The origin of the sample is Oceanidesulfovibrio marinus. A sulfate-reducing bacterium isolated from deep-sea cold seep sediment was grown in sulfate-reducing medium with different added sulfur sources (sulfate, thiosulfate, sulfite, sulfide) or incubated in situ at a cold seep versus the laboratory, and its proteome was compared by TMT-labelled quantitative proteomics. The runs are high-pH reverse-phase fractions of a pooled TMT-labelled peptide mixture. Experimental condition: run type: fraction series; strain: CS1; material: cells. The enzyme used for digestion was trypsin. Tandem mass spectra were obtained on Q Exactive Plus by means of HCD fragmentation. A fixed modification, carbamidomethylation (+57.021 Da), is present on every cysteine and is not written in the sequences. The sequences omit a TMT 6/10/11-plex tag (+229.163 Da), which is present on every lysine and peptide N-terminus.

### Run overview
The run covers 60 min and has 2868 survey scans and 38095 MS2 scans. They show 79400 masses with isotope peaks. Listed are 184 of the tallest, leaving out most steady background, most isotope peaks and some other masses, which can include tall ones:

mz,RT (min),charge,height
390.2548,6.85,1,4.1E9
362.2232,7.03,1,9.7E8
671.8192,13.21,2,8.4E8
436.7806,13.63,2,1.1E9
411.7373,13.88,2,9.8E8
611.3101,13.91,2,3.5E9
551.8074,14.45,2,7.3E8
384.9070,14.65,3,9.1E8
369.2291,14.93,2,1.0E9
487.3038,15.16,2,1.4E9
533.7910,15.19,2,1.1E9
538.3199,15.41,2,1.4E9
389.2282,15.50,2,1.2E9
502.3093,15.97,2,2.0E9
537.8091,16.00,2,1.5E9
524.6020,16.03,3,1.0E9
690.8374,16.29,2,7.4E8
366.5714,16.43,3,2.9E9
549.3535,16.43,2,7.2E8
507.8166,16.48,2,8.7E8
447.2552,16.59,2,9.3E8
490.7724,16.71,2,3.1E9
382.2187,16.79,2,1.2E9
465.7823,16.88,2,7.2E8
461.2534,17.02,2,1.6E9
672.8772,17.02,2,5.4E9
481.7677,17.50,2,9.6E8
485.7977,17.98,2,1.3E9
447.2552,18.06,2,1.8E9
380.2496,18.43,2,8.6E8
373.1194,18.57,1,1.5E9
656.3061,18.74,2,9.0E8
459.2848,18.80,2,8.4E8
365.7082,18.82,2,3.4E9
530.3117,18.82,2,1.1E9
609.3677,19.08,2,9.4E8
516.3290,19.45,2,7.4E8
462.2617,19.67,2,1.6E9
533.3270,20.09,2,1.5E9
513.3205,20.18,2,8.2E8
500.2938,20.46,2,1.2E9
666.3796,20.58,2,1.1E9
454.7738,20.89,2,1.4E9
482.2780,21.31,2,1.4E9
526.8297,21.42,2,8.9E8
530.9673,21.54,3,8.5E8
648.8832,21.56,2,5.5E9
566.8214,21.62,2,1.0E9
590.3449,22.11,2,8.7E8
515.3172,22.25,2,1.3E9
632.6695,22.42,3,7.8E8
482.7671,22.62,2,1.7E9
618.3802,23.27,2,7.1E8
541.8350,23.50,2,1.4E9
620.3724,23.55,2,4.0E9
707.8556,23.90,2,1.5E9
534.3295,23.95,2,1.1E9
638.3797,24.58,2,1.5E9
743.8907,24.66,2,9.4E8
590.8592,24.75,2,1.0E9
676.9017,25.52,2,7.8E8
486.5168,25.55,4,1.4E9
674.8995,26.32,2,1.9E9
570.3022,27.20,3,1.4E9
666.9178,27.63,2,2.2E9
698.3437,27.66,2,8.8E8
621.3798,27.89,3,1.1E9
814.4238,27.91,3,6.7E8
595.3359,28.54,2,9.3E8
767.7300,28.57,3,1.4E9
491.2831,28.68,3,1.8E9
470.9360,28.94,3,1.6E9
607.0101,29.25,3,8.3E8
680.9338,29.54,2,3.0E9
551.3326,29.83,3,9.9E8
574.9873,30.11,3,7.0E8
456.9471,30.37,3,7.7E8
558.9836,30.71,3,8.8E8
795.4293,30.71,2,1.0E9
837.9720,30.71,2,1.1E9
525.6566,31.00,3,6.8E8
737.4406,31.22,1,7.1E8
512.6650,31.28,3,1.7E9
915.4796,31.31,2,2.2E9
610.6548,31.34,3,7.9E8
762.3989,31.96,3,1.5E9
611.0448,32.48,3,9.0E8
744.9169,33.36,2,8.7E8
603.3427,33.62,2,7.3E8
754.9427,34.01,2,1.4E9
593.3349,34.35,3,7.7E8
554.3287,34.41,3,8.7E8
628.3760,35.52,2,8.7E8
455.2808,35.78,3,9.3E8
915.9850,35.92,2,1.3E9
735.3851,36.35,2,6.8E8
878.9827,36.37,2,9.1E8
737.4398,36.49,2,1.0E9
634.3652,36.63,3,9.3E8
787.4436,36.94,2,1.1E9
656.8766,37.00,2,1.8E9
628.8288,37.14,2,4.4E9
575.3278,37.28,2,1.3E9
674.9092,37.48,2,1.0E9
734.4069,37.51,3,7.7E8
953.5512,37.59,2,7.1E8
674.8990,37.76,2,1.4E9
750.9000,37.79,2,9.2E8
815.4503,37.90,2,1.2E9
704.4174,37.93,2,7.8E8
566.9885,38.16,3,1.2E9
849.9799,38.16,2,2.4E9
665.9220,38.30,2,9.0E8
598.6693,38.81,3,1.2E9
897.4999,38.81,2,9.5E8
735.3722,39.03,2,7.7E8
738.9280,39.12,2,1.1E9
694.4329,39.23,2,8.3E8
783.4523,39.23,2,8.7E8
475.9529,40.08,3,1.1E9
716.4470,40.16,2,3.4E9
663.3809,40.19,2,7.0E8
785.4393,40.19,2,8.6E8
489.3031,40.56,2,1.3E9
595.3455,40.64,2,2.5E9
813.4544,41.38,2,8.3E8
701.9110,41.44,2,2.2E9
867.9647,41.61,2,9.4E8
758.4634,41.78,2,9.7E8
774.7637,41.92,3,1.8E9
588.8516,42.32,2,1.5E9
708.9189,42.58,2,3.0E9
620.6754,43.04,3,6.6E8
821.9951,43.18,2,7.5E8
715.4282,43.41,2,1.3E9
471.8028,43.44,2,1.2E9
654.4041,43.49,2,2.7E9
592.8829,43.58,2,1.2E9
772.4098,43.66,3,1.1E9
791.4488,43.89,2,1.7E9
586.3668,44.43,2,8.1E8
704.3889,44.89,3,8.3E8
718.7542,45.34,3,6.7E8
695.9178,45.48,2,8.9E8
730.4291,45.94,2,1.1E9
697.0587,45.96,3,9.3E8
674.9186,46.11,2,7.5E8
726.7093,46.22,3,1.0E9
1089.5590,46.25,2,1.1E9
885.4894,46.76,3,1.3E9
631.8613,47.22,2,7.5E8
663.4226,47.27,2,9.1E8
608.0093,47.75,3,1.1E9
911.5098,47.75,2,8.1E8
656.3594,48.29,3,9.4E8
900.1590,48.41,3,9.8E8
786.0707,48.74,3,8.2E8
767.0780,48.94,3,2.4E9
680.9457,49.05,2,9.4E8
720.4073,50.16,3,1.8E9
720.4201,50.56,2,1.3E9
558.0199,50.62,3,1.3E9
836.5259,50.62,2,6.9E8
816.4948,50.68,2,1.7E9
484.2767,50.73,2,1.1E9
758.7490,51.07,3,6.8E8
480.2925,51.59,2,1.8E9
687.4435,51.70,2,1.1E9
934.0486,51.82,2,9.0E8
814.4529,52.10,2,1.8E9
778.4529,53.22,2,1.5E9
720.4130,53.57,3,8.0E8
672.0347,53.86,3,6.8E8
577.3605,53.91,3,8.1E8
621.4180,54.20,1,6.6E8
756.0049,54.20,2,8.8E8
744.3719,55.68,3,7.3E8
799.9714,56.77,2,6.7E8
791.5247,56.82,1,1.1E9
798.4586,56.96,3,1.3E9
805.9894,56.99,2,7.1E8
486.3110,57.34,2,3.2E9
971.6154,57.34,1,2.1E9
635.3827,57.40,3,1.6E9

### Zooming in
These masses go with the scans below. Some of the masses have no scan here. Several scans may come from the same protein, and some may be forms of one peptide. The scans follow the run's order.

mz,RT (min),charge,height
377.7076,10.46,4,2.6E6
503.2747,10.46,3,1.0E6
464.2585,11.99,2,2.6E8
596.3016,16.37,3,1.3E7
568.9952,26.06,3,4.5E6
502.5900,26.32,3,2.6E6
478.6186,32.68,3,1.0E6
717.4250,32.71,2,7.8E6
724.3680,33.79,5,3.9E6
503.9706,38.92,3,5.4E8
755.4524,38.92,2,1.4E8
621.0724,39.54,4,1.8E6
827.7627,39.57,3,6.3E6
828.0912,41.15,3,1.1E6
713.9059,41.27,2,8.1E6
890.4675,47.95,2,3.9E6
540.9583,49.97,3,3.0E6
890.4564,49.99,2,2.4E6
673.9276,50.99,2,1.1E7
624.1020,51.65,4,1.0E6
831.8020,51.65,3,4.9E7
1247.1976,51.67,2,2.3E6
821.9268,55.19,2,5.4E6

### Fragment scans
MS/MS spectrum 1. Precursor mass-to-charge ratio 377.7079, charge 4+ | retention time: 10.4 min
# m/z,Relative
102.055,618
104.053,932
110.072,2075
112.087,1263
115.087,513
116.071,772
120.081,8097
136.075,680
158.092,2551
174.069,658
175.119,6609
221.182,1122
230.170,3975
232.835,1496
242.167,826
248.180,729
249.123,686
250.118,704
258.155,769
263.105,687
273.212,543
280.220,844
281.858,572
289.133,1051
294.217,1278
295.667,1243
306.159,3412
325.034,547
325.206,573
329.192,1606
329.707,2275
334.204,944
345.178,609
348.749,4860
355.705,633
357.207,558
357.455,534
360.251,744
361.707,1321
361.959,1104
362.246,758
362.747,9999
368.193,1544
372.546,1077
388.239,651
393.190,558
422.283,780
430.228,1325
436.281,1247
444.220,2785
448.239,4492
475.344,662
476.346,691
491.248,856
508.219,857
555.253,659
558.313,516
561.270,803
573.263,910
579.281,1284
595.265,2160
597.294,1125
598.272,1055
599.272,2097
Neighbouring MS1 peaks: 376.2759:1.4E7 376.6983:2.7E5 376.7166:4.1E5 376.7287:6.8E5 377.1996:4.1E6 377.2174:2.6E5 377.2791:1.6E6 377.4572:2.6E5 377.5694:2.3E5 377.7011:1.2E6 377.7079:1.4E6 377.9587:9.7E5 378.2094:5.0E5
Peptide call: KHFEDAM[+15.9949]R
Confidence in the match: 99%
Fragment matches:
- 102.055: imm. E
- 104.053: imm. M
- 110.072: imm. H
- 112.087: imm. R-NH3
- 120.081: imm. F
- 158.092: y_1-NH3
- 175.119: y_1
- 230.170: tag ion
- 242.167: b_2³⁺
- 258.155: y_2-CH4SO
- 294.217: b_1²⁺
- 329.192: y_3-CH4SO
- 334.204: b_4³⁺
- 361.707: parent-CH4SO⁴⁺
- 361.959: parent-CH4SO⁴⁺ iso1
- 362.747: b_2²⁺
- 372.546: b_5³⁺
- 393.190: y_3
- 436.281: b_3²⁺
- 444.220: y_4-CH4SO
- 508.219: y_4
- 558.313: b_5²⁺
- 573.263: y_5-CH4SO

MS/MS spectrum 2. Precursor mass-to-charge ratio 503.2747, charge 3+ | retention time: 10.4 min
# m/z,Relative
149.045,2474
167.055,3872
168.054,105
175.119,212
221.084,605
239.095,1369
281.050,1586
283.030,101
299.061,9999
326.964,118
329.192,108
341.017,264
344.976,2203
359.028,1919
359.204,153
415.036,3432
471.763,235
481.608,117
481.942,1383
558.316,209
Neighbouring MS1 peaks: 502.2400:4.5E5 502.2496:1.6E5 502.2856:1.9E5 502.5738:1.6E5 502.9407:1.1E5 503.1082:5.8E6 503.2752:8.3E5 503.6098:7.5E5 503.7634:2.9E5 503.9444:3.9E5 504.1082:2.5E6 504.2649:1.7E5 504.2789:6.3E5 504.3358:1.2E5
Peptide call: KHFEDAM[+15.9949]R
Confidence in the match: 90%
Fragment matches:
- 175.119: y_1
- 329.192: y_3-CH4SO
- 481.942: parent-CH4SO³⁺
- 558.316: b_5²⁺

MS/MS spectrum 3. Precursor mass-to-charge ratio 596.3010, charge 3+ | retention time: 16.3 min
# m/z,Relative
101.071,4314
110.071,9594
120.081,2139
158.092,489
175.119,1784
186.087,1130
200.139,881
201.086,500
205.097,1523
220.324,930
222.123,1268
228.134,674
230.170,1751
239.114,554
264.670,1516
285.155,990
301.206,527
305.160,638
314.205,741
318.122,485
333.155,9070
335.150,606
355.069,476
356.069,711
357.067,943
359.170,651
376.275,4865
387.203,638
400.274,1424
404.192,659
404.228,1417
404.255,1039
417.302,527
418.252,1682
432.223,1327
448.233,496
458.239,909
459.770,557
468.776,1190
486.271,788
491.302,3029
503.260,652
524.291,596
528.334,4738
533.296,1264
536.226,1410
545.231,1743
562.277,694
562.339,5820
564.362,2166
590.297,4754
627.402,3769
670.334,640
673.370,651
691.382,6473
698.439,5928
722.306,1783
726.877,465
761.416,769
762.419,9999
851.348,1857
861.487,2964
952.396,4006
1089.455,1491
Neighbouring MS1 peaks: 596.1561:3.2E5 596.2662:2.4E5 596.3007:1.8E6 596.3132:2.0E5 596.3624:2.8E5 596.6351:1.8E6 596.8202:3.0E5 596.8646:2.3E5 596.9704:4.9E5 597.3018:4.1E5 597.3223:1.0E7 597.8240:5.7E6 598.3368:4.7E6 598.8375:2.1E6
Peptide call: AVQVAHTECNLCR
Confidence in the match: 99%
Fragment matches:
- 101.071: imm. Q
- 110.071: imm. H
- 158.092: y_1-NH3
- 175.119: y_1
- 200.139: internal VQ-CO
- 228.134: internal VQ
- 230.170: tag ion
- 239.114: internal HT
- 301.206: b_1
- 318.122: y_2-NH3
- 335.150: y_2
- 400.274: b_2
- 418.252: b_6²⁺
- 448.233: y_3
- 459.770: b_7-H2O²⁺
- 468.776: b_7²⁺
- 524.291: b_8-H2O²⁺
- 528.334: b_3
- 533.296: b_8²⁺
- 536.226: y_8-H2O²⁺
- 545.231: y_8²⁺
- 562.277: y_4
- 590.297: parent-H2O³⁺
- 627.402: b_4
- 670.334: b_10²⁺
- 698.439: b_5
- 722.306: y_5
- 726.877: b_11²⁺
- 851.348: y_6
- 952.396: y_7
- 1089.455: y_8

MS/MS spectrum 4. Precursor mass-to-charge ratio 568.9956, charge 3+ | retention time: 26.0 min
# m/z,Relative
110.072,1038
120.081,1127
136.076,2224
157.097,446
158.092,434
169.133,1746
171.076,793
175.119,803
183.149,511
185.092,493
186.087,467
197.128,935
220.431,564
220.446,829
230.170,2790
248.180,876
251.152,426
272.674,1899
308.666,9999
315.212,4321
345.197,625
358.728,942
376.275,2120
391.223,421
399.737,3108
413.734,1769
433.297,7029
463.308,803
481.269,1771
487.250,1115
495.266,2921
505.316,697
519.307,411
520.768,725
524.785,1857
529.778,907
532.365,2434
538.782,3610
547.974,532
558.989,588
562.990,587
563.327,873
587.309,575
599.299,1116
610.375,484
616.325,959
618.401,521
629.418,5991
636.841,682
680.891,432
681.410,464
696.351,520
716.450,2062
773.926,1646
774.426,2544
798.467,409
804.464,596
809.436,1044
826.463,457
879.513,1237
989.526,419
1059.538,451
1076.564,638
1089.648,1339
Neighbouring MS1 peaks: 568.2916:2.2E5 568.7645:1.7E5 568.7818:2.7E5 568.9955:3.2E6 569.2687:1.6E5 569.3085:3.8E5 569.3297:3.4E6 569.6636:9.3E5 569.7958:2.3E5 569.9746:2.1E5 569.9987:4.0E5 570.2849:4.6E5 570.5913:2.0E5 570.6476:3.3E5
Peptide call: DRDPIYSPVGK
Confidence in the match: 99%
Fragment matches:
- 136.076: imm. Y
- 157.097: internal VG
- 169.133: internal PV-CO
- 185.092: internal SP
- 197.128: internal PV
- 230.170: tag ion
- 251.152: b_2²⁺
- 308.666: b_3²⁺
- 315.212: y_4²⁺
- 345.197: b_1
- 358.728: y_5²⁺
- 376.275: y_1
- 413.734: b_5²⁺
- 433.297: y_2
- 495.266: b_6²⁺
- 529.778: b_7-H2O²⁺
- 532.365: y_3
- 538.782: b_7²⁺
- 562.990: parent-H2O³⁺
- 563.327: parent-H2O³⁺ iso1
- 587.309: b_8²⁺
- 599.299: b_3-NH3
- 616.325: b_3
- 629.418: y_4
- 636.841: b_9²⁺
- 680.891: y_10²⁺
- 696.351: b_4-NH3
- 716.450: y_5
- 798.467: a_5
- 809.436: b_5-NH3
- 826.463: b_5
- 879.513: y_6
- 989.526: b_6
- 1059.538: b_7-NH3
- 1076.564: b_7
- 1089.648: y_8

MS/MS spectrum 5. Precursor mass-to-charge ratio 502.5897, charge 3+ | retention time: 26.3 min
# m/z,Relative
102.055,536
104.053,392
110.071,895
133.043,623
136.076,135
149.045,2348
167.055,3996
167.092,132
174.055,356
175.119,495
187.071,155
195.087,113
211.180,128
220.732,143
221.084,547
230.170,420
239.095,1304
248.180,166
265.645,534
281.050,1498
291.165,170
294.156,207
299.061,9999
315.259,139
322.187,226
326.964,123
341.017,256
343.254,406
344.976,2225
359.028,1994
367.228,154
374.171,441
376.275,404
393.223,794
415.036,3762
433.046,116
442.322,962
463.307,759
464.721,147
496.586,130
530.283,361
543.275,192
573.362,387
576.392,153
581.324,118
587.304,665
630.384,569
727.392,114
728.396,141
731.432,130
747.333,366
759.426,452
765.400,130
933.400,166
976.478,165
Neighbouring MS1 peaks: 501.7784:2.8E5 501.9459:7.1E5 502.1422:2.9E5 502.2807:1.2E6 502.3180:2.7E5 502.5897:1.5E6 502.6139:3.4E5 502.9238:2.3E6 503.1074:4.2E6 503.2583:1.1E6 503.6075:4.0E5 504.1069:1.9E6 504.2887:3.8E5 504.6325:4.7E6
Peptide call: IVMGECGHAFR
Confidence in the match: 99%
Fragment matches:
- 102.055: imm. E
- 104.053: imm. M
- 110.071: imm. H
- 133.043: imm. C(cam)
- 175.119: y_1
- 230.170: tag ion
- 265.645: y_4²⁺
- 294.156: y_5²⁺
- 315.259: a_1
- 322.187: y_2
- 343.254: b_1
- 374.171: y_6²⁺
- 393.223: y_3
- 442.322: b_2
- 496.586: parent-H2O³⁺
- 530.283: y_4
- 573.362: b_3
- 587.304: y_5
- 630.384: b_4
- 731.432: a_5
- 747.333: y_6
- 759.426: b_5
- 933.400: y_8
- 976.478: b_7

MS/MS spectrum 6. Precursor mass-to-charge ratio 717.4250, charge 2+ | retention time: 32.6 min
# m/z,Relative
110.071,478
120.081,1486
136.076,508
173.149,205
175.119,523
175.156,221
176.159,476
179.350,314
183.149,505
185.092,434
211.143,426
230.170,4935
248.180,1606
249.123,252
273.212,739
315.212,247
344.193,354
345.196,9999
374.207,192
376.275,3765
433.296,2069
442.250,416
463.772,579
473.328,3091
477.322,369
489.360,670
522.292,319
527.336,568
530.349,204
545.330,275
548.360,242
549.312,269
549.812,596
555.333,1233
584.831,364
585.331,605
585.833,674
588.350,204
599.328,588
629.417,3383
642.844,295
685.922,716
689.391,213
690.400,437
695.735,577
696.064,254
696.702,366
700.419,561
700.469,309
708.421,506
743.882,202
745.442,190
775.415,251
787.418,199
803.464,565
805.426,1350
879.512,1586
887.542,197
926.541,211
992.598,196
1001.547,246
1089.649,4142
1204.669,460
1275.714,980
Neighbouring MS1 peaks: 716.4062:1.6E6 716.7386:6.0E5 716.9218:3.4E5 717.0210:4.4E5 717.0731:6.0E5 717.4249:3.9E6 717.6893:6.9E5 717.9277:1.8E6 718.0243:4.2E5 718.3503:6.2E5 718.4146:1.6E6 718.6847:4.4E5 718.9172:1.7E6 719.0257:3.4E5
Relative to scan 4, the neutral mass is about 271.13 Da lighter. Shared peaks include that scan's b_1, y_1, y_2, y_4, y_4²⁺, y_6 and y_8. Shifted by that mass, divided by the ion's charge: scan 4's b_5 to 555.333 (b_3 here), b_7 to 805.426 (b_5 here), y_10²⁺ to 545.330 (y_8²⁺ here).
Peptide call: DPIYSPVGK
Confidence in the match: 99%
Fragment matches:
- 136.076: imm. Y
- 183.149: internal PI-CO
- 185.092: internal SP
- 211.143: internal PI
- 230.170: tag ion
- 315.212: y_4²⁺
- 345.196: b_1
- 374.207: internal PIY
- 376.275: y_1
- 433.296: y_2
- 442.250: b_2
- 527.336: a_3
- 545.330: y_8²⁺
- 555.333: b_3
- 629.417: y_4
- 708.421: parent-H2O²⁺
- 787.418: b_5-H2O
- 805.426: b_5
- 879.512: y_6
- 992.598: y_7
- 1001.547: b_7
- 1089.649: y_8

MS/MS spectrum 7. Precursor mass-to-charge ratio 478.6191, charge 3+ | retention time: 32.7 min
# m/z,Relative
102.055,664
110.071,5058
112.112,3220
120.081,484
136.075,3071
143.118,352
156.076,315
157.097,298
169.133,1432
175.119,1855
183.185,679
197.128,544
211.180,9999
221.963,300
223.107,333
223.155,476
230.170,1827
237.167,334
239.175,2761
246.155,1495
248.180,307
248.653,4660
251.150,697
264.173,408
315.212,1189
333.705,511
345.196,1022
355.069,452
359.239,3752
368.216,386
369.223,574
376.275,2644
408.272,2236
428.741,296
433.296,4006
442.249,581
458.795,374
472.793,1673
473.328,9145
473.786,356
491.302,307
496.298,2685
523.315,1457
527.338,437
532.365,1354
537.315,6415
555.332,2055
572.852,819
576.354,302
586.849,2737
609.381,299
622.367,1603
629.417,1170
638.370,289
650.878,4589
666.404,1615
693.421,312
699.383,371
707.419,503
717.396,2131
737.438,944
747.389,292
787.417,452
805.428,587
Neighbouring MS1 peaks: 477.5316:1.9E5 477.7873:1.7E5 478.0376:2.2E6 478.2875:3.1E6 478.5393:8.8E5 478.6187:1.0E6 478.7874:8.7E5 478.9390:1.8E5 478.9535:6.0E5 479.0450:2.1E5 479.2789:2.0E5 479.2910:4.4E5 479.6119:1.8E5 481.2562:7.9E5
The same neutral mass as scan 6, at another charge and at about the same time. The peaks in common include that scan's b_1, b_2, b_3, b_5, y_1, y_2, y_4 and y_4²⁺.
Peptide call: DPIYSPVGK
Confidence in the match: 99%
Fragment matches:
- 136.075: imm. Y
- 230.170: tag ion
- 315.212: y_4²⁺
- 345.196: b_1
- 376.275: y_1
- 433.296: y_2
- 442.249: b_2
- 527.338: a_3
- 532.365: y_3
- 555.332: b_3
- 629.417: y_4
- 787.417: b_5-H2O
- 805.428: b_5
Likely interfering peptide: KLDEEVAGLHLAR, 4+, precursor 478.04. Ions: y_1 175.119, y_2 246.155, y_3 359.239, y_4 496.298, y_5 609.381, y_6 666.404, y_7 737.438

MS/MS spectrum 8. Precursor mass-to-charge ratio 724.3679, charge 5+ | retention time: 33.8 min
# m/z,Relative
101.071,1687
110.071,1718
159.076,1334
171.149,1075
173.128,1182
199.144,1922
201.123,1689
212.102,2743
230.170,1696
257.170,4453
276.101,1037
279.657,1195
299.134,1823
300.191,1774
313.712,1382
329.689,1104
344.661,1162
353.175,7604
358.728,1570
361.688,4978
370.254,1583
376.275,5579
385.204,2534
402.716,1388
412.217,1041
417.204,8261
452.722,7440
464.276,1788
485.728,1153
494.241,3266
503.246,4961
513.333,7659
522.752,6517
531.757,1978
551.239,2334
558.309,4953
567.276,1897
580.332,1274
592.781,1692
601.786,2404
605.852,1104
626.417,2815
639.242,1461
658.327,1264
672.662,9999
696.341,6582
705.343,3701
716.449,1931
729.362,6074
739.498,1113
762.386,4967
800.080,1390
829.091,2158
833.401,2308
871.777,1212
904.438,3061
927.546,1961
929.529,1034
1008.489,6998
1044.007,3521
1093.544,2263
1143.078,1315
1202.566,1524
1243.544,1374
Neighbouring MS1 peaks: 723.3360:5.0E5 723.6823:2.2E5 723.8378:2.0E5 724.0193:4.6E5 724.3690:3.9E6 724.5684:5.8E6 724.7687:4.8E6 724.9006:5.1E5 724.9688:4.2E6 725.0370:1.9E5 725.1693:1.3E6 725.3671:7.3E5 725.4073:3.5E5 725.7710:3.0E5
Peptide call: AEQM[+15.9949]QATGASIVVAPCHNCHGGLEDIIHK
Confidence in the match: 99%
Fragment matches:
- 101.071: imm. Q
- 110.071: imm. H
- 159.076: internal TG
- 171.149: internal VV-CO
- 173.128: internal SI-CO
- 199.144: internal VV
- 201.123: internal SI
- 230.170: tag ion
- 257.170: y_2²⁺
- 276.101: internal QM[+15.9949]
- 300.191: internal SIV
- 313.712: y_3²⁺
- 370.254: y_4²⁺
- 376.275: y_1
- 513.333: y_2
- 558.309: b_3
- 605.852: y_9²⁺
- 626.417: y_3
- 672.662: y_15³⁺
- 696.341: y_16³⁺
- 705.343: b_4
- 729.362: y_17³⁺
- 739.498: y_4
- 762.386: y_18³⁺
- 800.080: y_19³⁺
- 829.091: y_20³⁺
- 833.401: b_5
- 871.777: y_22³⁺
- 904.438: b_6
- 1008.489: y_15²⁺
- 1044.007: y_16²⁺
- 1093.544: y_17²⁺
- 1143.078: y_18²⁺
- 1202.566: b_10-H2O

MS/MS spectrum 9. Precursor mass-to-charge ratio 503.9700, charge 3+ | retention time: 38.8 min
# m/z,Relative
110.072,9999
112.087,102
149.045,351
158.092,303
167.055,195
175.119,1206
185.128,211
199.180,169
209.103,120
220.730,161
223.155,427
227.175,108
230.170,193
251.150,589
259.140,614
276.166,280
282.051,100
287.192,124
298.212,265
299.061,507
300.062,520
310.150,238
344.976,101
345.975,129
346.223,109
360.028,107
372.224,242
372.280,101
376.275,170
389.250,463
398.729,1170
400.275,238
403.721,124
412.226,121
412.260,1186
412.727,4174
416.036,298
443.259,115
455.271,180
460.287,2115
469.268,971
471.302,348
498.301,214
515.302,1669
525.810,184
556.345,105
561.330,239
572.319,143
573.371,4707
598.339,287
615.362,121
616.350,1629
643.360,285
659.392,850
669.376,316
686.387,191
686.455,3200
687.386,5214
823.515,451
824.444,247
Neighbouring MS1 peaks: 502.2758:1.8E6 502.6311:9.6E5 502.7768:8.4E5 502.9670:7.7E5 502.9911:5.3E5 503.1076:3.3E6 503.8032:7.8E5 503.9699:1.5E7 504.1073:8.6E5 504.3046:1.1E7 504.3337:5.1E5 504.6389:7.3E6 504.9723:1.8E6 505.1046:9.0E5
Peptide call: GIDTAHLIALTR
Confidence in the match: 99%
Fragment matches:
- 110.072: imm. H
- 112.087: imm. R-NH3
- 158.092: y_1-NH3
- 175.119: y_1
- 185.128: internal IA
- 199.180: internal LI-CO
- 209.103: internal AH
- 223.155: internal HL-CO
- 227.175: internal LI
- 230.170: tag ion
- 251.150: internal HL
- 259.140: y_2-NH3
- 276.166: y_2
- 287.192: b_1
- 298.212: internal LIA
- 310.150: internal TAH
- 372.224: y_3-NH3
- 372.280: a_2
- 389.250: y_3
- 400.275: b_2
- 403.721: b_6-H2O²⁺
- 412.260: y_7²⁺
- 412.727: b_6²⁺
- 443.259: y_4-NH3
- 460.287: y_4
- 469.268: b_7²⁺
- 498.301: y_9²⁺
- 515.302: b_3
- 525.810: b_8²⁺
- 556.345: y_5-NH3
- 561.330: b_9²⁺
- 573.371: y_5
- 598.339: b_4-H2O
- 616.350: b_4
- 659.392: b_11-H2O²⁺
- 669.376: b_5-H2O
- 686.455: y_6
- 687.386: b_5
- 823.515: y_7
- 824.444: b_6

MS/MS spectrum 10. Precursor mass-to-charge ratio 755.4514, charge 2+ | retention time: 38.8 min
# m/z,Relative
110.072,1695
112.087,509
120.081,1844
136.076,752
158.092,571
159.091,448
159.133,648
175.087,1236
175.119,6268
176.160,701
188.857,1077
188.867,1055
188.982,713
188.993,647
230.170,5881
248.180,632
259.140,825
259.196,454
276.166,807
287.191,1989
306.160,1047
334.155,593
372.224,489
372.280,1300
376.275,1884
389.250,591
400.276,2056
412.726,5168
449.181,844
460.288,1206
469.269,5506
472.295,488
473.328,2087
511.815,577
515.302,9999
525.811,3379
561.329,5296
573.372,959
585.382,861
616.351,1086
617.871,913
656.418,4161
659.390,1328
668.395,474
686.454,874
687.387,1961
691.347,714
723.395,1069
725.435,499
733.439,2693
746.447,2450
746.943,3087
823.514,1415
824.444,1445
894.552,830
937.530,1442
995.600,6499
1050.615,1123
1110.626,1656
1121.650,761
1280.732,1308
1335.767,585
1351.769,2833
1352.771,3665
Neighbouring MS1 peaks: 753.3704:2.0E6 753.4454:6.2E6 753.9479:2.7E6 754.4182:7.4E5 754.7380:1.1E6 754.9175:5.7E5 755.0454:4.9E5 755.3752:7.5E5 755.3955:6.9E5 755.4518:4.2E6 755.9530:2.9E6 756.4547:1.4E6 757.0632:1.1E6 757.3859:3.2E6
The same neutral mass as scan 9, in a different charge state and at about the same time. The peaks in common include that scan's b_9²⁺, y_1, y_2, y_3, y_4, y_5, y_6 and y_7.
Peptide call: GIDTAHLIALTR
Confidence in the match: 99%
Fragment matches:
- 110.072: imm. H
- 112.087: imm. R-NH3
- 158.092: y_1-NH3
- 175.119: y_1
- 230.170: tag ion
- 259.140: y_2-NH3
- 259.196: a_1
- 276.166: y_2
- 287.191: b_1
- 372.224: y_3-NH3
- 372.280: a_2
- 389.250: y_3
- 400.276: b_2
- 412.726: b_6²⁺
- 460.288: y_4
- 469.269: b_7²⁺
- 515.302: b_3
- 525.811: b_8²⁺
- 561.329: b_9²⁺
- 573.372: y_5
- 616.351: b_4
- 617.871: b_10²⁺
- 659.390: b_11-H2O²⁺
- 668.395: b_11²⁺
- 686.454: y_6
- 687.387: b_5
- 746.447: parent-H2O²⁺
- 746.943: parent-NH3²⁺
- 823.514: y_7
- 824.444: b_6
- 894.552: y_8
- 937.530: b_7
- 995.600: y_9
- 1050.615: b_8
- 1110.626: y_10
- 1121.650: b_9

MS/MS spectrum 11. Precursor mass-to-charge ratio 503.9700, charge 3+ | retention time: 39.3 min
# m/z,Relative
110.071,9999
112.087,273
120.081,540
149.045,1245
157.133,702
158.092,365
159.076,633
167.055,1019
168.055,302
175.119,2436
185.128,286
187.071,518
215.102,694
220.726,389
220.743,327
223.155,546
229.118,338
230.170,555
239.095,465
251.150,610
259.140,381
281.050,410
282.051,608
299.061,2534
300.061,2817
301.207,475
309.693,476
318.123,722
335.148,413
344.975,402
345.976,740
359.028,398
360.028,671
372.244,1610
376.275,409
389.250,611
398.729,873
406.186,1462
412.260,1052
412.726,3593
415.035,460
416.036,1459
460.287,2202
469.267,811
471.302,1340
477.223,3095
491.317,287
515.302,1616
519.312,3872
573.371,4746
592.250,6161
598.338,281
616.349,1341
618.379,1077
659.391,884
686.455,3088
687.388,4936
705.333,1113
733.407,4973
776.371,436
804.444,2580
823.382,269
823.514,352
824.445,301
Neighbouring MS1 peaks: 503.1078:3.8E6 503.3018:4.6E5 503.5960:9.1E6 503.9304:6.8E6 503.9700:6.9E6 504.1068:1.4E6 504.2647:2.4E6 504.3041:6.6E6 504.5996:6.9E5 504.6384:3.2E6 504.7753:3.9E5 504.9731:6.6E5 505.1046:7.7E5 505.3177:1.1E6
The same precursor as scan 9. Recurring here: that scan's b_7²⁺, y_1, y_3, y_4, y_5, y_6, y_7 and y_7²⁺.
Peptide call: GIDTAHLIALTR
Confidence in the match: 99%
Fragment matches:
- 110.071: imm. H
- 112.087: imm. R-NH3
- 157.133: internal IA-CO
- 158.092: y_1-NH3
- 175.119: y_1
- 185.128: internal IA
- 223.155: internal HL-CO
- 229.118: internal ID
- 230.170: tag ion
- 251.150: internal HL
- 259.140: y_2-NH3
- 389.250: y_3
- 412.260: y_7²⁺
- 412.726: b_6²⁺
- 460.287: y_4
- 469.267: b_7²⁺
- 515.302: b_3
- 573.371: y_5
- 598.338: b_4-H2O
- 616.349: b_4
- 659.391: b_11-H2O²⁺
- 686.455: y_6
- 687.388: b_5
- 823.514: y_7
- 824.445: b_6

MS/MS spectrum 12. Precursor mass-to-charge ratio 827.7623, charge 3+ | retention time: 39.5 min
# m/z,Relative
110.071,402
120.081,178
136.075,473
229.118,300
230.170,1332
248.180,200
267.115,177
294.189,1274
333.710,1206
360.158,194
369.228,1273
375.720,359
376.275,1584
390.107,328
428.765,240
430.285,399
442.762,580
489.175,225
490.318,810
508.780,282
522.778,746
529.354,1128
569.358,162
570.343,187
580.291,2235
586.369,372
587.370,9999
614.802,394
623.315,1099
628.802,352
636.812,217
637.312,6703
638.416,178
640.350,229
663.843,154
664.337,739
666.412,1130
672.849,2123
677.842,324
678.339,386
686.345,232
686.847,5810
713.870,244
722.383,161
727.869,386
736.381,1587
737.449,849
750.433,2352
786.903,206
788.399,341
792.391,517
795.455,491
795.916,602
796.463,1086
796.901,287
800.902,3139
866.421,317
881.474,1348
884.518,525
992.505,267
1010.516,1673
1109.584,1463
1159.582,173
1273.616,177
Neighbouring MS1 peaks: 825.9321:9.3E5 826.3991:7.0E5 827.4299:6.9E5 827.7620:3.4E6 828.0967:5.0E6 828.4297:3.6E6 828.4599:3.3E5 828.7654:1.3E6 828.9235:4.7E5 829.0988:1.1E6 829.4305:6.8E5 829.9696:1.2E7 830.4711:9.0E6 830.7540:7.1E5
Peptide call: TVVHAFCDNVVEMYPNK
Confidence in the match: 99%
Fragment matches:
- 110.071: imm. H
- 120.081: imm. F
- 136.075: imm. Y
- 229.118: internal VE
- 230.170: tag ion
- 294.189: y_3²⁺
- 333.710: b_4²⁺
- 360.158: internal VEM
- 369.228: b_5²⁺
- 375.720: y_4²⁺
- 376.275: y_1
- 390.107: internal CDN
- 430.285: b_2
- 442.762: b_6²⁺
- 489.175: internal CDNV
- 490.318: y_2
- 522.778: b_7²⁺
- 529.354: b_3
- 569.358: y_3-H2O
- 570.343: y_3-NH3
- 580.291: b_8²⁺
- 587.370: y_3
- 628.802: b_9-NH3²⁺
- 637.312: b_9²⁺
- 638.416: a_4
- 666.412: b_4
- 677.842: b_10-H2O²⁺
- 678.339: b_10-NH3²⁺
- 686.847: b_10²⁺
- 727.869: b_11-NH3²⁺
- 736.381: b_11²⁺
- 737.449: b_5
- 750.433: y_4
- 792.391: b_12-NH3²⁺
- 800.902: b_12²⁺
- 866.421: b_13²⁺
- 881.474: y_5
- 884.518: b_6
- 992.505: y_6-H2O
- 1010.516: y_6
- 1109.584: y_7
- 1159.582: b_8
- 1273.616: b_9

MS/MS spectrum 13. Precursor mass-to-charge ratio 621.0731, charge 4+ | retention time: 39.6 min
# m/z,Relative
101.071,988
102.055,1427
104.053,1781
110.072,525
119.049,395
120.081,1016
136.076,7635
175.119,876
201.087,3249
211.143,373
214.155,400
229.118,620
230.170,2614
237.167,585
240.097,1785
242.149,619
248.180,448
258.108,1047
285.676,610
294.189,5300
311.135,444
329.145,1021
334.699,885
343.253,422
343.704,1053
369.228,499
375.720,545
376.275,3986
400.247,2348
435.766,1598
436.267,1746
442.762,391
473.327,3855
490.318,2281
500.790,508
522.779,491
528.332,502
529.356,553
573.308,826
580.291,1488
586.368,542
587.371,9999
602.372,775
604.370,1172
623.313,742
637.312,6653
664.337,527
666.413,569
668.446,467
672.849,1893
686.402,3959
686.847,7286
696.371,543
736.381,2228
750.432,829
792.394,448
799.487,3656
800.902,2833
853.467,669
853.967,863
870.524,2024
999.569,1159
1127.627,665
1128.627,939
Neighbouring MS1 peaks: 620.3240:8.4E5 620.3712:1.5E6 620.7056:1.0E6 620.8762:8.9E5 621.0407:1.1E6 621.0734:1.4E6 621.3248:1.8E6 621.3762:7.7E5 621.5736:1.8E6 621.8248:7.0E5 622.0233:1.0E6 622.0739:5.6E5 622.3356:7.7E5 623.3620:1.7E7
Same neutral mass as scan 12, at another charge and at about the same time. Recurring here: scan 12's b_11²⁺, b_12²⁺, y_1, y_2, y_3, y_3²⁺, y_4 and y_4²⁺.
Peptide call: TVVHAFCDNVVEMYPNK
Confidence in the match: 99%
Fragment matches:
- 102.055: imm. E
- 104.053: imm. M
- 110.072: imm. H
- 120.081: imm. F
- 136.076: imm. Y
- 229.118: internal VE
- 230.170: tag ion
- 285.676: y_3-NH3²⁺
- 294.189: y_3²⁺
- 329.145: internal DNV
- 369.228: b_5²⁺
- 375.720: y_4²⁺
- 376.275: y_1
- 442.762: b_6²⁺
- 490.318: y_2
- 522.779: b_7²⁺
- 529.356: b_3
- 580.291: b_8²⁺
- 587.371: y_3
- 637.312: b_9²⁺
- 666.413: b_4
- 686.847: b_10²⁺
- 736.381: b_11²⁺
- 750.432: y_4
- 792.394: b_12-NH3²⁺
- 800.902: b_12²⁺

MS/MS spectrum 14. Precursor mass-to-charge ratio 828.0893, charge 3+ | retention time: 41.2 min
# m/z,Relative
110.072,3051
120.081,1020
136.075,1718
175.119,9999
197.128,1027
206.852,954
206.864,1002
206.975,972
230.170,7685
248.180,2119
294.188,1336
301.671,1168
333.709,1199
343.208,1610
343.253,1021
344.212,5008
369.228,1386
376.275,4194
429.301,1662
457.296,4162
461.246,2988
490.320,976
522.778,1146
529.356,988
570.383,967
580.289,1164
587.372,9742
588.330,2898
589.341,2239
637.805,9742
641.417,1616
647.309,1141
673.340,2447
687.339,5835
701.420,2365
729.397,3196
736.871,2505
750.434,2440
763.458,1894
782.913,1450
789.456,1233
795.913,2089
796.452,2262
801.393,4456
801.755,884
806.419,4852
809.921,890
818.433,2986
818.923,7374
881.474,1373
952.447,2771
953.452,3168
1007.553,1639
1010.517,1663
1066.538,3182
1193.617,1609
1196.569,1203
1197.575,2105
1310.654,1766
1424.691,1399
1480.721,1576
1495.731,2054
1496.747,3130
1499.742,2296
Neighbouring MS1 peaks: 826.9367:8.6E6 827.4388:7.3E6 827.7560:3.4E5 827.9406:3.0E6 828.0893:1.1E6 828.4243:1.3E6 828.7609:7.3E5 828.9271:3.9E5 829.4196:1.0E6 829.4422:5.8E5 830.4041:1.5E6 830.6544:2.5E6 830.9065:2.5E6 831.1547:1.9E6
Compared with scan 12, this peptide measures about 0.98 Da heavier. The peaks in common include that scan's b_8²⁺, y_1, y_2, y_3, y_3²⁺, y_4, y_5 and y_6. Moved by the same mass, divided by the ion's charge: that scan's b_9²⁺ to 637.805, b_10²⁺ to 687.339, b_11²⁺ to 736.871, b_12²⁺ to 801.393.
Peptide call: TVVHAFCDN[+0.9840]VVEMYPNK
Confidence in the match: 99%
Fragment matches:
- 110.072: imm. H
- 120.081: imm. F
- 136.075: imm. Y
- 230.170: tag ion
- 294.188: y_3²⁺
- 333.709: b_4²⁺
- 369.228: b_5²⁺
- 376.275: y_1
- 490.320: y_2
- 522.778: b_7²⁺
- 529.356: b_3
- 580.289: b_8²⁺
- 587.372: y_3
- 637.805: b_9²⁺
- 687.339: b_10²⁺
- 736.871: b_11²⁺
- 750.434: y_4
- 801.393: b_12²⁺
- 881.474: y_5
- 1010.517: y_6

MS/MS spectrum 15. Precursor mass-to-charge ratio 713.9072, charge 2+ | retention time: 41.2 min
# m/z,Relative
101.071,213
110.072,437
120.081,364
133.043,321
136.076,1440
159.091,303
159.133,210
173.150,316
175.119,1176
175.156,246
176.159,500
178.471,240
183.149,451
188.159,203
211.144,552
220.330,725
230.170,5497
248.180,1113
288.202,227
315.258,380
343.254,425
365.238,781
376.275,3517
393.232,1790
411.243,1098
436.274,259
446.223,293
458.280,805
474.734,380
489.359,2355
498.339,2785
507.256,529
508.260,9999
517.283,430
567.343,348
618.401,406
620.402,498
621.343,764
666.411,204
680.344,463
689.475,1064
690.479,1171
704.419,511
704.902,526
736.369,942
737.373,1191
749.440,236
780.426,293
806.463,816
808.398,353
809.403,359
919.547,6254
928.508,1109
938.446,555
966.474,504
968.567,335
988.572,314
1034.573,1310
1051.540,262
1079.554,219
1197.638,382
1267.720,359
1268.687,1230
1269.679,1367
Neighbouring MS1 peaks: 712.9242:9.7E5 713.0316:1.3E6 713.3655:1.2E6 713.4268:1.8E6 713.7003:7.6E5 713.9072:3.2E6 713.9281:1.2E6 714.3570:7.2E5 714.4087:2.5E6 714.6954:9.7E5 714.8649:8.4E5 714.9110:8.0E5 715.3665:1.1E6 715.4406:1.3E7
Peptide call: YN[+0.9840]LGMELK
Confidence in the match: 99%
Fragment matches:
- 136.076: imm. Y
- 230.170: tag ion
- 365.238: a_1
- 376.275: y_1
- 393.232: b_1
- 489.359: y_2
- 508.260: b_2
- 618.401: y_3
- 621.343: b_3
- 704.902: parent-H2O²⁺
- 749.440: y_4
- 806.463: y_5
- 809.403: b_5
- 919.547: y_6
- 938.446: b_6
- 1034.573: y_7
- 1051.540: b_7

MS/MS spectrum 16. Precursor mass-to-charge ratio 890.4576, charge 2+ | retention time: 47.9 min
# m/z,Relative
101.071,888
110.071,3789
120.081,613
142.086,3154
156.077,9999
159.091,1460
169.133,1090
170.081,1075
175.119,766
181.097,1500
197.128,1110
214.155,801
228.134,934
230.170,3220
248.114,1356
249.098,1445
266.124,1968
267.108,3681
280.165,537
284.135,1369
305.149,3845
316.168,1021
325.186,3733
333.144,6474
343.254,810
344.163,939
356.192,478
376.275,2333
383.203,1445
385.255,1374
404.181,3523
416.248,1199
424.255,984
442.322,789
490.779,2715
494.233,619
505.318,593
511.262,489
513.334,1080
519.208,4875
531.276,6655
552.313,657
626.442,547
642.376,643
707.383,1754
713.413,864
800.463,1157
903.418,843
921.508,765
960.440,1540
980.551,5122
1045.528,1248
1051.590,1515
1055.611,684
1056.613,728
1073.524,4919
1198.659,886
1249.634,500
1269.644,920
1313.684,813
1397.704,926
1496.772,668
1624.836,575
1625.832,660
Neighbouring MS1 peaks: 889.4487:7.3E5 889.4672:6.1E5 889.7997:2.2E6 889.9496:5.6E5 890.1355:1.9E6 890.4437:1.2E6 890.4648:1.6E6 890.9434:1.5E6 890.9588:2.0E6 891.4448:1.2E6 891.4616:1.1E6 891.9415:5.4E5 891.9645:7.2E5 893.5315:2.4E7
Peptide call: WDGWEGLPVQVQH
Confidence in the match: 99%
Fragment matches:
- 101.071: imm. Q
- 110.071: imm. H
- 156.077: y_1
- 159.091: imm. W
- 230.170: tag ion
- 266.124: y_2-H2O
- 267.108: y_2-NH3
- 284.135: y_2
- 325.186: internal PVQ
- 356.192: internal QVQ
- 383.203: y_3
- 416.248: b_1
- 424.255: internal PVQV
- 494.233: y_4-NH3
- 511.262: y_4
- 531.276: b_2
- 552.313: internal PVQVQ
- 707.383: y_6
- 903.418: b_5
- 960.440: b_6
- 1045.528: a_7
- 1073.524: b_7
- 1249.634: y_11
- 1269.644: b_9
- 1397.704: b_10
- 1496.772: b_11
- 1624.836: b_12
- 1625.832: b_12 iso1

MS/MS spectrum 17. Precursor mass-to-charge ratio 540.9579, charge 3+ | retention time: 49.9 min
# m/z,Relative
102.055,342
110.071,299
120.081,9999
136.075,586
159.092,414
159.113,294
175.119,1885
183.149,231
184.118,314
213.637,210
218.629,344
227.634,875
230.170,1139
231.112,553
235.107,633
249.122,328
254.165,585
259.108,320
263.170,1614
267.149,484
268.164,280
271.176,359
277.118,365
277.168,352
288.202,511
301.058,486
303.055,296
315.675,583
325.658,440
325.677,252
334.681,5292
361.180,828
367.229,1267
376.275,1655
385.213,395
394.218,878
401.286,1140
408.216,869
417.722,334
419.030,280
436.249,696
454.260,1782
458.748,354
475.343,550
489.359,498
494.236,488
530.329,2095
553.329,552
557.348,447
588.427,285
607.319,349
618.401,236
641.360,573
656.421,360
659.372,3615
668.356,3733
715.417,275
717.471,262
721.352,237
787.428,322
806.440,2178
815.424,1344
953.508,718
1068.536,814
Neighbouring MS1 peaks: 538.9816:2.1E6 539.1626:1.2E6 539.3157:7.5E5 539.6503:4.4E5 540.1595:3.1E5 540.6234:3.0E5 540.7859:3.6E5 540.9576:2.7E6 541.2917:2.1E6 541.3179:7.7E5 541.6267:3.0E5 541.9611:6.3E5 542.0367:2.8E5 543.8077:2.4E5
Peptide call: HSVDFFEELLR
Confidence in the match: 99%
Fragment matches:
- 102.055: imm. E
- 110.071: imm. H
- 120.081: imm. F
- 175.119: y_1
- 184.118: b_1²⁺
- 218.629: b_2-H2O²⁺
- 227.634: b_2²⁺
- 230.170: tag ion
- 249.122: internal FE-CO
- 259.108: internal FE-H2O
- 268.164: b_3-H2O²⁺
- 271.176: y_2-NH3
- 277.118: internal FE
- 277.168: b_3²⁺
- 288.202: y_2
- 325.677: b_4-H2O²⁺
- 334.681: b_4²⁺
- 367.229: b_1
- 401.286: y_3
- 408.216: b_5²⁺
- 436.249: b_2-H2O
- 454.260: b_2
- 530.329: y_4
- 553.329: b_3
- 641.360: y_5-H2O
- 659.372: y_5
- 668.356: b_4
- 787.428: a_5
- 806.440: y_6
- 815.424: b_5
- 953.508: y_7
- 1068.536: y_8

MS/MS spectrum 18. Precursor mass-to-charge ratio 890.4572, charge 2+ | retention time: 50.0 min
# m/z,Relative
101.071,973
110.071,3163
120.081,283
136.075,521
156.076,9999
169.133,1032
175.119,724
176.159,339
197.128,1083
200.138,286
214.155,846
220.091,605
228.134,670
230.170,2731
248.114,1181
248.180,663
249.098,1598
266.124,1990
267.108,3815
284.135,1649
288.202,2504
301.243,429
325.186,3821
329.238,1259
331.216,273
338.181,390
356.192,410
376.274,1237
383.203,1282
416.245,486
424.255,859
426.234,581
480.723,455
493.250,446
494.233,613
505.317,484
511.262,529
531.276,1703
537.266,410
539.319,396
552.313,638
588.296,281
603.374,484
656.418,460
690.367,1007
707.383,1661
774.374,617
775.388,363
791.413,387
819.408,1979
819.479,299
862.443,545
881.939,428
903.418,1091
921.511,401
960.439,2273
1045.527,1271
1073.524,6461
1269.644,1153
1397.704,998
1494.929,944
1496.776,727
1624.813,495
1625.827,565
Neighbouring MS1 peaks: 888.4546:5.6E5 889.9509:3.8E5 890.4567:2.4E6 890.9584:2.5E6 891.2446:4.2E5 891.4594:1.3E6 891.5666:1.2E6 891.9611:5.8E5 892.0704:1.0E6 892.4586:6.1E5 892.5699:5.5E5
The same precursor as scan 16, but 2 min later. The peaks in common include scan 16's b_9, b_10, b_11, y_1, y_2, y_3, y_4 and y_6.
Peptide call: WDGWEGLPVQVQH
Confidence in the match: 99%
Fragment matches:
- 101.071: imm. Q
- 110.071: imm. H
- 156.076: y_1
- 169.133: internal PV-CO
- 197.128: internal PV
- 200.138: internal VQ-CO
- 228.134: internal VQ
- 230.170: tag ion
- 266.124: y_2-H2O
- 267.108: y_2-NH3
- 284.135: y_2
- 325.186: internal PVQ
- 356.192: internal QVQ
- 383.203: y_3
- 416.245: b_1
- 424.255: internal PVQV
- 493.250: y_4-H2O
- 494.233: y_4-NH3
- 511.262: y_4
- 531.276: b_2
- 552.313: internal PVQVQ
- 588.296: b_3
- 707.383: y_6
- 774.374: b_4
- 881.939: parent-NH3²⁺
- 903.418: b_5
- 960.439: b_6
- 1045.527: a_7
- 1073.524: b_7
- 1269.644: b_9
- 1397.704: b_10
- 1496.776: b_11

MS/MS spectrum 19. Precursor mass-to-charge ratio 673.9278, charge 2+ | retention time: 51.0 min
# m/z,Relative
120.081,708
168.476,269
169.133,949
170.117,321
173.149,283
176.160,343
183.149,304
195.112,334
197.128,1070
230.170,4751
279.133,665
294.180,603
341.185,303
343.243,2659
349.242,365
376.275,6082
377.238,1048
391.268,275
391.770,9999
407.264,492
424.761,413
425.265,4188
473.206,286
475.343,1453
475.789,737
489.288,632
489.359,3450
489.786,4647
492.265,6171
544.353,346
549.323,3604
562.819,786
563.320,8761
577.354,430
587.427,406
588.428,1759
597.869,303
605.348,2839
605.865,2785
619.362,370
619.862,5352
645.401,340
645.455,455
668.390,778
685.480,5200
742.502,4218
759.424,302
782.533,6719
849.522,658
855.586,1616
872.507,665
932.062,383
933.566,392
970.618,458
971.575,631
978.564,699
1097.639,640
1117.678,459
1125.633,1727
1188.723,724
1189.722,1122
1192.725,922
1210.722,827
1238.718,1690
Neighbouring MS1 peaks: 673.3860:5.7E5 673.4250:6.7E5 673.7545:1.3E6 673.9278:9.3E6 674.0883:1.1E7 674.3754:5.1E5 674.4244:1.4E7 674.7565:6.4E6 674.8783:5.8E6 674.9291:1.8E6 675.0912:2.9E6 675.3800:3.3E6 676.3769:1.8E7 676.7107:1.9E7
Peptide call: FDLPGLVK
Confidence in the match: 99%
Fragment matches:
- 120.081: imm. F
- 230.170: tag ion
- 349.242: a_1
- 376.275: y_1
- 377.238: b_1
- 475.343: y_2
- 492.265: b_2
- 577.354: a_3
- 588.428: y_3
- 605.348: b_3
- 645.455: y_4
- 742.502: y_5
- 759.424: b_5
- 855.586: y_6
- 872.507: b_6
- 970.618: y_7
- 971.575: b_7
Likely interfering peptide: KFDEFLPPVIK, 3+, precursor 674.09. Ions: y_2 489.359, y_4 685.480, y_5 782.533, b_3 849.522, b_4 978.564, b_5 1125.633, b_6 1238.718

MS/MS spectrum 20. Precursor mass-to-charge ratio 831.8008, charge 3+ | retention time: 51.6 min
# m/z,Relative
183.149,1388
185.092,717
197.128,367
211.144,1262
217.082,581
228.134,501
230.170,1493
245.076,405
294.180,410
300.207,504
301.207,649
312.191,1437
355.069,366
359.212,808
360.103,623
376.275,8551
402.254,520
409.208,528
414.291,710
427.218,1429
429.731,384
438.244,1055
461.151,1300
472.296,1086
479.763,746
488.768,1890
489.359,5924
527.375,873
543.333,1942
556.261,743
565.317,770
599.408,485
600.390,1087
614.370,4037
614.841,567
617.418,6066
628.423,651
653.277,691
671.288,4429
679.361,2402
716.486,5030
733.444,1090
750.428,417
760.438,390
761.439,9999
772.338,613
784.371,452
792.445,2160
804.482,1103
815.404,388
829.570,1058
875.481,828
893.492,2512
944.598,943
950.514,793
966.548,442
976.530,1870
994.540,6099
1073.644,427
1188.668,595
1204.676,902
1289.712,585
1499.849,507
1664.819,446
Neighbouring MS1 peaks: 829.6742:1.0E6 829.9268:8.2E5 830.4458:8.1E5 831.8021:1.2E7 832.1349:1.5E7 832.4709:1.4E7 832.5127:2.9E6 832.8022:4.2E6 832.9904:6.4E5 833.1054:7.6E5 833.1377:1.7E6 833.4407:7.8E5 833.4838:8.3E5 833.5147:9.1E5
Peptide call: ATYNLTTPLTDEDIVQLK
Confidence in the match: 99%
Fragment matches:
- 183.149: internal PL-CO
- 211.144: internal PL
- 217.082: internal TD
- 228.134: internal NL
- 230.170: tag ion
- 245.076: internal DE
- 294.180: internal TPL-H2O
- 301.207: b_1
- 312.191: internal TPL
- 360.103: internal DED
- 376.275: y_1
- 402.254: b_2
- 427.218: internal PLTD
- 461.151: internal TDED
- 489.359: y_2
- 556.261: internal PLTDE
- 565.317: b_3
- 599.408: y_3-H2O
- 600.390: y_3-NH3
- 617.418: y_3
- 671.288: internal PLTDED
- 679.361: b_4
- 716.486: y_4
- 750.428: y_11²⁺
- 792.445: b_5
- 829.570: y_5
- 875.481: b_6-H2O
- 893.492: b_6
- 944.598: y_6
- 966.548: a_7
- 976.530: b_7-H2O
- 994.540: b_7
- 1073.644: y_7
- 1188.668: y_8
- 1204.676: b_9
- 1289.712: y_9
- 1499.849: y_11
- 1664.819: b_13

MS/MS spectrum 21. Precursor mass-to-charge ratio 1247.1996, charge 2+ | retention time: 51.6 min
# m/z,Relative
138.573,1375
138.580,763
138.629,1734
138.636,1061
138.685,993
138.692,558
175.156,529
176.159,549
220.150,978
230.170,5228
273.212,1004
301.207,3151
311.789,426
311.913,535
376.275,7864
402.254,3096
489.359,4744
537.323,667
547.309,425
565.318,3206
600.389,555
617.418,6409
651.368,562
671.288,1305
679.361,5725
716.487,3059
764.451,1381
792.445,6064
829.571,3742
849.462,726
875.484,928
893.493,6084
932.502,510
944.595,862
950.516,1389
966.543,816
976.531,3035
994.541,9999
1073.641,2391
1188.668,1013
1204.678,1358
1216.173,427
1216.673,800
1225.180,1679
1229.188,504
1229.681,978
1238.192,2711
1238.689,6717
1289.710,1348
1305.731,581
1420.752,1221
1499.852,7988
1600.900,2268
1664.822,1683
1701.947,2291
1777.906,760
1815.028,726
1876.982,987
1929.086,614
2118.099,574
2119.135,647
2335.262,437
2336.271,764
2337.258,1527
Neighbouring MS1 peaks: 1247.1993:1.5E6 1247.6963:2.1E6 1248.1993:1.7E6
Same neutral mass as scan 20, at another charge and at about the same time. The peaks in common include that scan's y_3, y_4, y_5, y_6, y_7, y_8, y_9 and y_11.
Peptide call: ATYNLTTPLTDEDIVQLK
Confidence in the match: 99%
Fragment matches:
- 230.170: tag ion
- 273.212: a_1
- 301.207: b_1
- 376.275: y_1
- 402.254: b_2
- 489.359: y_2
- 537.323: a_3
- 547.309: b_3-H2O
- 565.318: b_3
- 600.389: y_3-NH3
- 617.418: y_3
- 651.368: a_4
- 671.288: internal PLTDED
- 679.361: b_4
- 716.487: y_4
- 764.451: a_5
- 792.445: b_5
- 829.571: y_5
- 875.484: b_6-H2O
- 893.493: b_6
- 944.595: y_6
- 966.543: a_7
- 976.531: b_7-H2O
- 994.541: b_7
- 1073.641: y_7
- 1188.668: y_8
- 1204.678: b_9
- 1238.192: parent-H2O²⁺
- 1238.689: parent-NH3²⁺
- 1289.710: y_9
- 1305.731: b_10
- 1420.752: b_11
- 1499.852: y_11
- 1600.900: y_12
- 1664.822: b_13
- 1701.947: y_13
- 1777.906: b_14
- 1815.028: y_14
- 1876.982: b_15
- 1929.086: y_15
- 2118.099: b_17

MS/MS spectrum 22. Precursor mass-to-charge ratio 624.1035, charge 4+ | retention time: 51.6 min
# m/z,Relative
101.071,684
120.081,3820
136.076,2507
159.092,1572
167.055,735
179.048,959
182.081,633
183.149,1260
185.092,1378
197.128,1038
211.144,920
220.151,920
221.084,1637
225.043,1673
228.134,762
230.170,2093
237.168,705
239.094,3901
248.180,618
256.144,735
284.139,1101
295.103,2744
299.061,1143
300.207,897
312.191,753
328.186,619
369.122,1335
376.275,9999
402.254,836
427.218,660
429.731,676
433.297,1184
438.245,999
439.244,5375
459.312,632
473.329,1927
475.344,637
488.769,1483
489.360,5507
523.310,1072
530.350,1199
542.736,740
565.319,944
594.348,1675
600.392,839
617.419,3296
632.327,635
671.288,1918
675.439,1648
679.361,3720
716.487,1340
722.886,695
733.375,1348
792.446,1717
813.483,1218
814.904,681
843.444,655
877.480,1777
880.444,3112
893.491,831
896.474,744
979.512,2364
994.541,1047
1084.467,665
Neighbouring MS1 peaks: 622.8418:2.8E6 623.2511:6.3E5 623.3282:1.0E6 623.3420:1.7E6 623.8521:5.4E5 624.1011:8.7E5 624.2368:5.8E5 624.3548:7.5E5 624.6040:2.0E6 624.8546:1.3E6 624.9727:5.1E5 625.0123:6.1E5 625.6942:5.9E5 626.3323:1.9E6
The same neutral mass as scan 21, at another charge and at about the same time. The peaks in common include that scan's b_4, b_5, b_6, b_7, y_1, y_2, y_3 and y_4.
Peptide call: ATYNLTTPLTDEDIVQLK
Confidence in the match: 99%
Fragment matches:
- 101.071: imm. Q
- 136.076: imm. Y
- 230.170: tag ion
- 312.191: internal TPL
- 328.186: internal DIV
- 376.275: y_1
- 402.254: b_2
- 427.218: internal PLTD
- 489.360: y_2
- 565.319: b_3
- 600.392: y_3-NH3
- 617.419: y_3
- 671.288: internal PLTDED
- 679.361: b_4
- 716.487: y_4
- 792.446: b_5
- 893.491: b_6
- 994.541: b_7

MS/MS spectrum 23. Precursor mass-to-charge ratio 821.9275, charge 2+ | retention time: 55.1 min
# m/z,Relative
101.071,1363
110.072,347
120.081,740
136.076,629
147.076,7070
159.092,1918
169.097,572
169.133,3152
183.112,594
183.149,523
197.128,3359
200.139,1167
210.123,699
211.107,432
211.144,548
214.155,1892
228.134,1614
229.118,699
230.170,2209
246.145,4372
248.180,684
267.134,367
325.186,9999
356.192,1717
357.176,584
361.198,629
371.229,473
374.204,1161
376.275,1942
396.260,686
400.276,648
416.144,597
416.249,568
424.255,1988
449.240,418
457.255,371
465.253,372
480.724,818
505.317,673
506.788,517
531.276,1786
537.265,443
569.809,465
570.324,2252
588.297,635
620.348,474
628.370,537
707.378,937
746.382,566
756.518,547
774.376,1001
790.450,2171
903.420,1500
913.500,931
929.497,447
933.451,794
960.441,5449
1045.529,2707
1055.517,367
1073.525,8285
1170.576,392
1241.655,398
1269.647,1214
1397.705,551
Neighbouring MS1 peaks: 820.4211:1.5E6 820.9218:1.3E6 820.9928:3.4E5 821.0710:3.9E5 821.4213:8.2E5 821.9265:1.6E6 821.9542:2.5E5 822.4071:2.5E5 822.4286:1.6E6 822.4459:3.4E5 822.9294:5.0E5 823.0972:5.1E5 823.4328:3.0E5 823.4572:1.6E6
Compared with scan 18, the neutral mass is about 137.06 Da lighter. The peaks in common include scan 18's b_2, b_3, b_4, b_5, b_6, b_7, b_9 and b_10. Moved by the same mass: that scan's y_2 to 147.076 (y_1 here), y_3 to 246.145 (y_2 here), y_4 to 374.204 (y_3 here), y_6 to 570.324 (y_5 here).
Peptide call: WDGWEGLPVQVQ
Confidence in the match: 99%
Fragment matches:
- 101.071: imm. Q
- 147.076: y_1
- 159.092: imm. W
- 169.133: internal PV-CO
- 183.149: internal LP-CO
- 197.128: internal PV
- 211.144: internal LP
- 228.134: y_2-H2O
- 229.118: y_2-NH3
- 230.170: tag ion
- 246.145: y_2
- 325.186: internal PVQ
- 356.192: y_3-H2O
- 357.176: y_3-NH3
- 374.204: y_3
- 416.249: b_1
- 424.255: internal PVQV
- 531.276: b_2
- 570.324: y_5
- 588.297: b_3
- 746.382: a_4
- 774.376: b_4
- 903.420: b_5
- 960.441: b_6
- 1045.529: a_7
- 1055.517: b_7-H2O
- 1073.525: b_7
- 1170.576: b_8
- 1241.655: a_9
- 1269.647: b_9
- 1397.705: b_10

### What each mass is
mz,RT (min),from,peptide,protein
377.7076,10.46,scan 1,KHFEDAM[+15.9949]R,(Fe-S)-binding protein (A0A6P1ZGE9)
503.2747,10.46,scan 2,KHFEDAM[+15.9949]R,(Fe-S)-binding protein (A0A6P1ZGE9)
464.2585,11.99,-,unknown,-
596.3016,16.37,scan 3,AVQVAHTECNLCR,(Fe-S)-binding protein (A0A6P1ZGE9)
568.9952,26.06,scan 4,DRDPIYSPVGK,(Fe-S)-binding protein (A0A6P1ZGE9)
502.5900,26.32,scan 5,IVMGECGHAFR,(Fe-S)-binding protein (A0A6P1ZGE9)
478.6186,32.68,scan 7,DPIYSPVGK,(Fe-S)-binding protein (A0A6P1ZGE9)
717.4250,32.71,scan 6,DPIYSPVGK,(Fe-S)-binding protein (A0A6P1ZGE9)
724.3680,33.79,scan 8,AEQM[+15.9949]QATGASIVVAPCHNCHGGLEDIIHK,(Fe-S)-binding protein (A0A6P1ZGE9)
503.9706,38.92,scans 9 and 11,GIDTAHLIALTR,(Fe-S)-binding protein (A0A6P1ZGE9)
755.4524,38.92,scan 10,GIDTAHLIALTR,(Fe-S)-binding protein (A0A6P1ZGE9)
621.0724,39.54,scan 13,TVVHAFCDNVVEMYPNK,(Fe-S)-binding protein (A0A6P1ZGE9)
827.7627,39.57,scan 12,TVVHAFCDNVVEMYPNK,(Fe-S)-binding protein (A0A6P1ZGE9)
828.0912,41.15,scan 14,TVVHAFCDN[+0.9840]VVEMYPNK,(Fe-S)-binding protein (A0A6P1ZGE9)
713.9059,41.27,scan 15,YN[+0.9840]LGMELK,(Fe-S)-binding protein (A0A6P1ZGE9)
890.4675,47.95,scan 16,WDGWEGLPVQVQH,(Fe-S)-binding protein (A0A6P1ZGE9)
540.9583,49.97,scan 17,HSVDFFEELLR,(Fe-S)-binding protein (A0A6P1ZGE9)
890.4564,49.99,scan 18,WDGWEGLPVQVQH,(Fe-S)-binding protein (A0A6P1ZGE9)
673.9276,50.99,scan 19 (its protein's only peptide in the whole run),FDLPGLVK,Glycosyltransferase family 9 protein (A0ABX6NFC2) (rests on one peptide)
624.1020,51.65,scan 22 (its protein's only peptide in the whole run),ATYNLTTPLTDEDIVQLK,Fe-S-containing hydro-lyase (A0A6P1ZAK1) (rests on one peptide)
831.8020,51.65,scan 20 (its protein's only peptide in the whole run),ATYNLTTPLTDEDIVQLK,Fe-S-containing hydro-lyase (A0A6P1ZAK1) (rests on one peptide)
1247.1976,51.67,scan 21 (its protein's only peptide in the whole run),ATYNLTTPLTDEDIVQLK,Fe-S-containing hydro-lyase (A0A6P1ZAK1) (rests on one peptide)
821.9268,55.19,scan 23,WDGWEGLPVQVQ,(Fe-S)-binding protein (A0A6P1ZGE9)

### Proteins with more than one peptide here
- Scans 1, 2, 3, 4, 5, 6, 7, 8, 9, 10, 11, 12, 13, 14, 15, 16, 17, 18 and 23: 12 peptides of (Fe-S)-binding protein (DQK91_09065, A0A6P1ZGE9). These scans cover residues 77-87, 110-122, 131-142, 264-271, 277-287, 296-318, 352-368 and 399-435 of its 451 residues.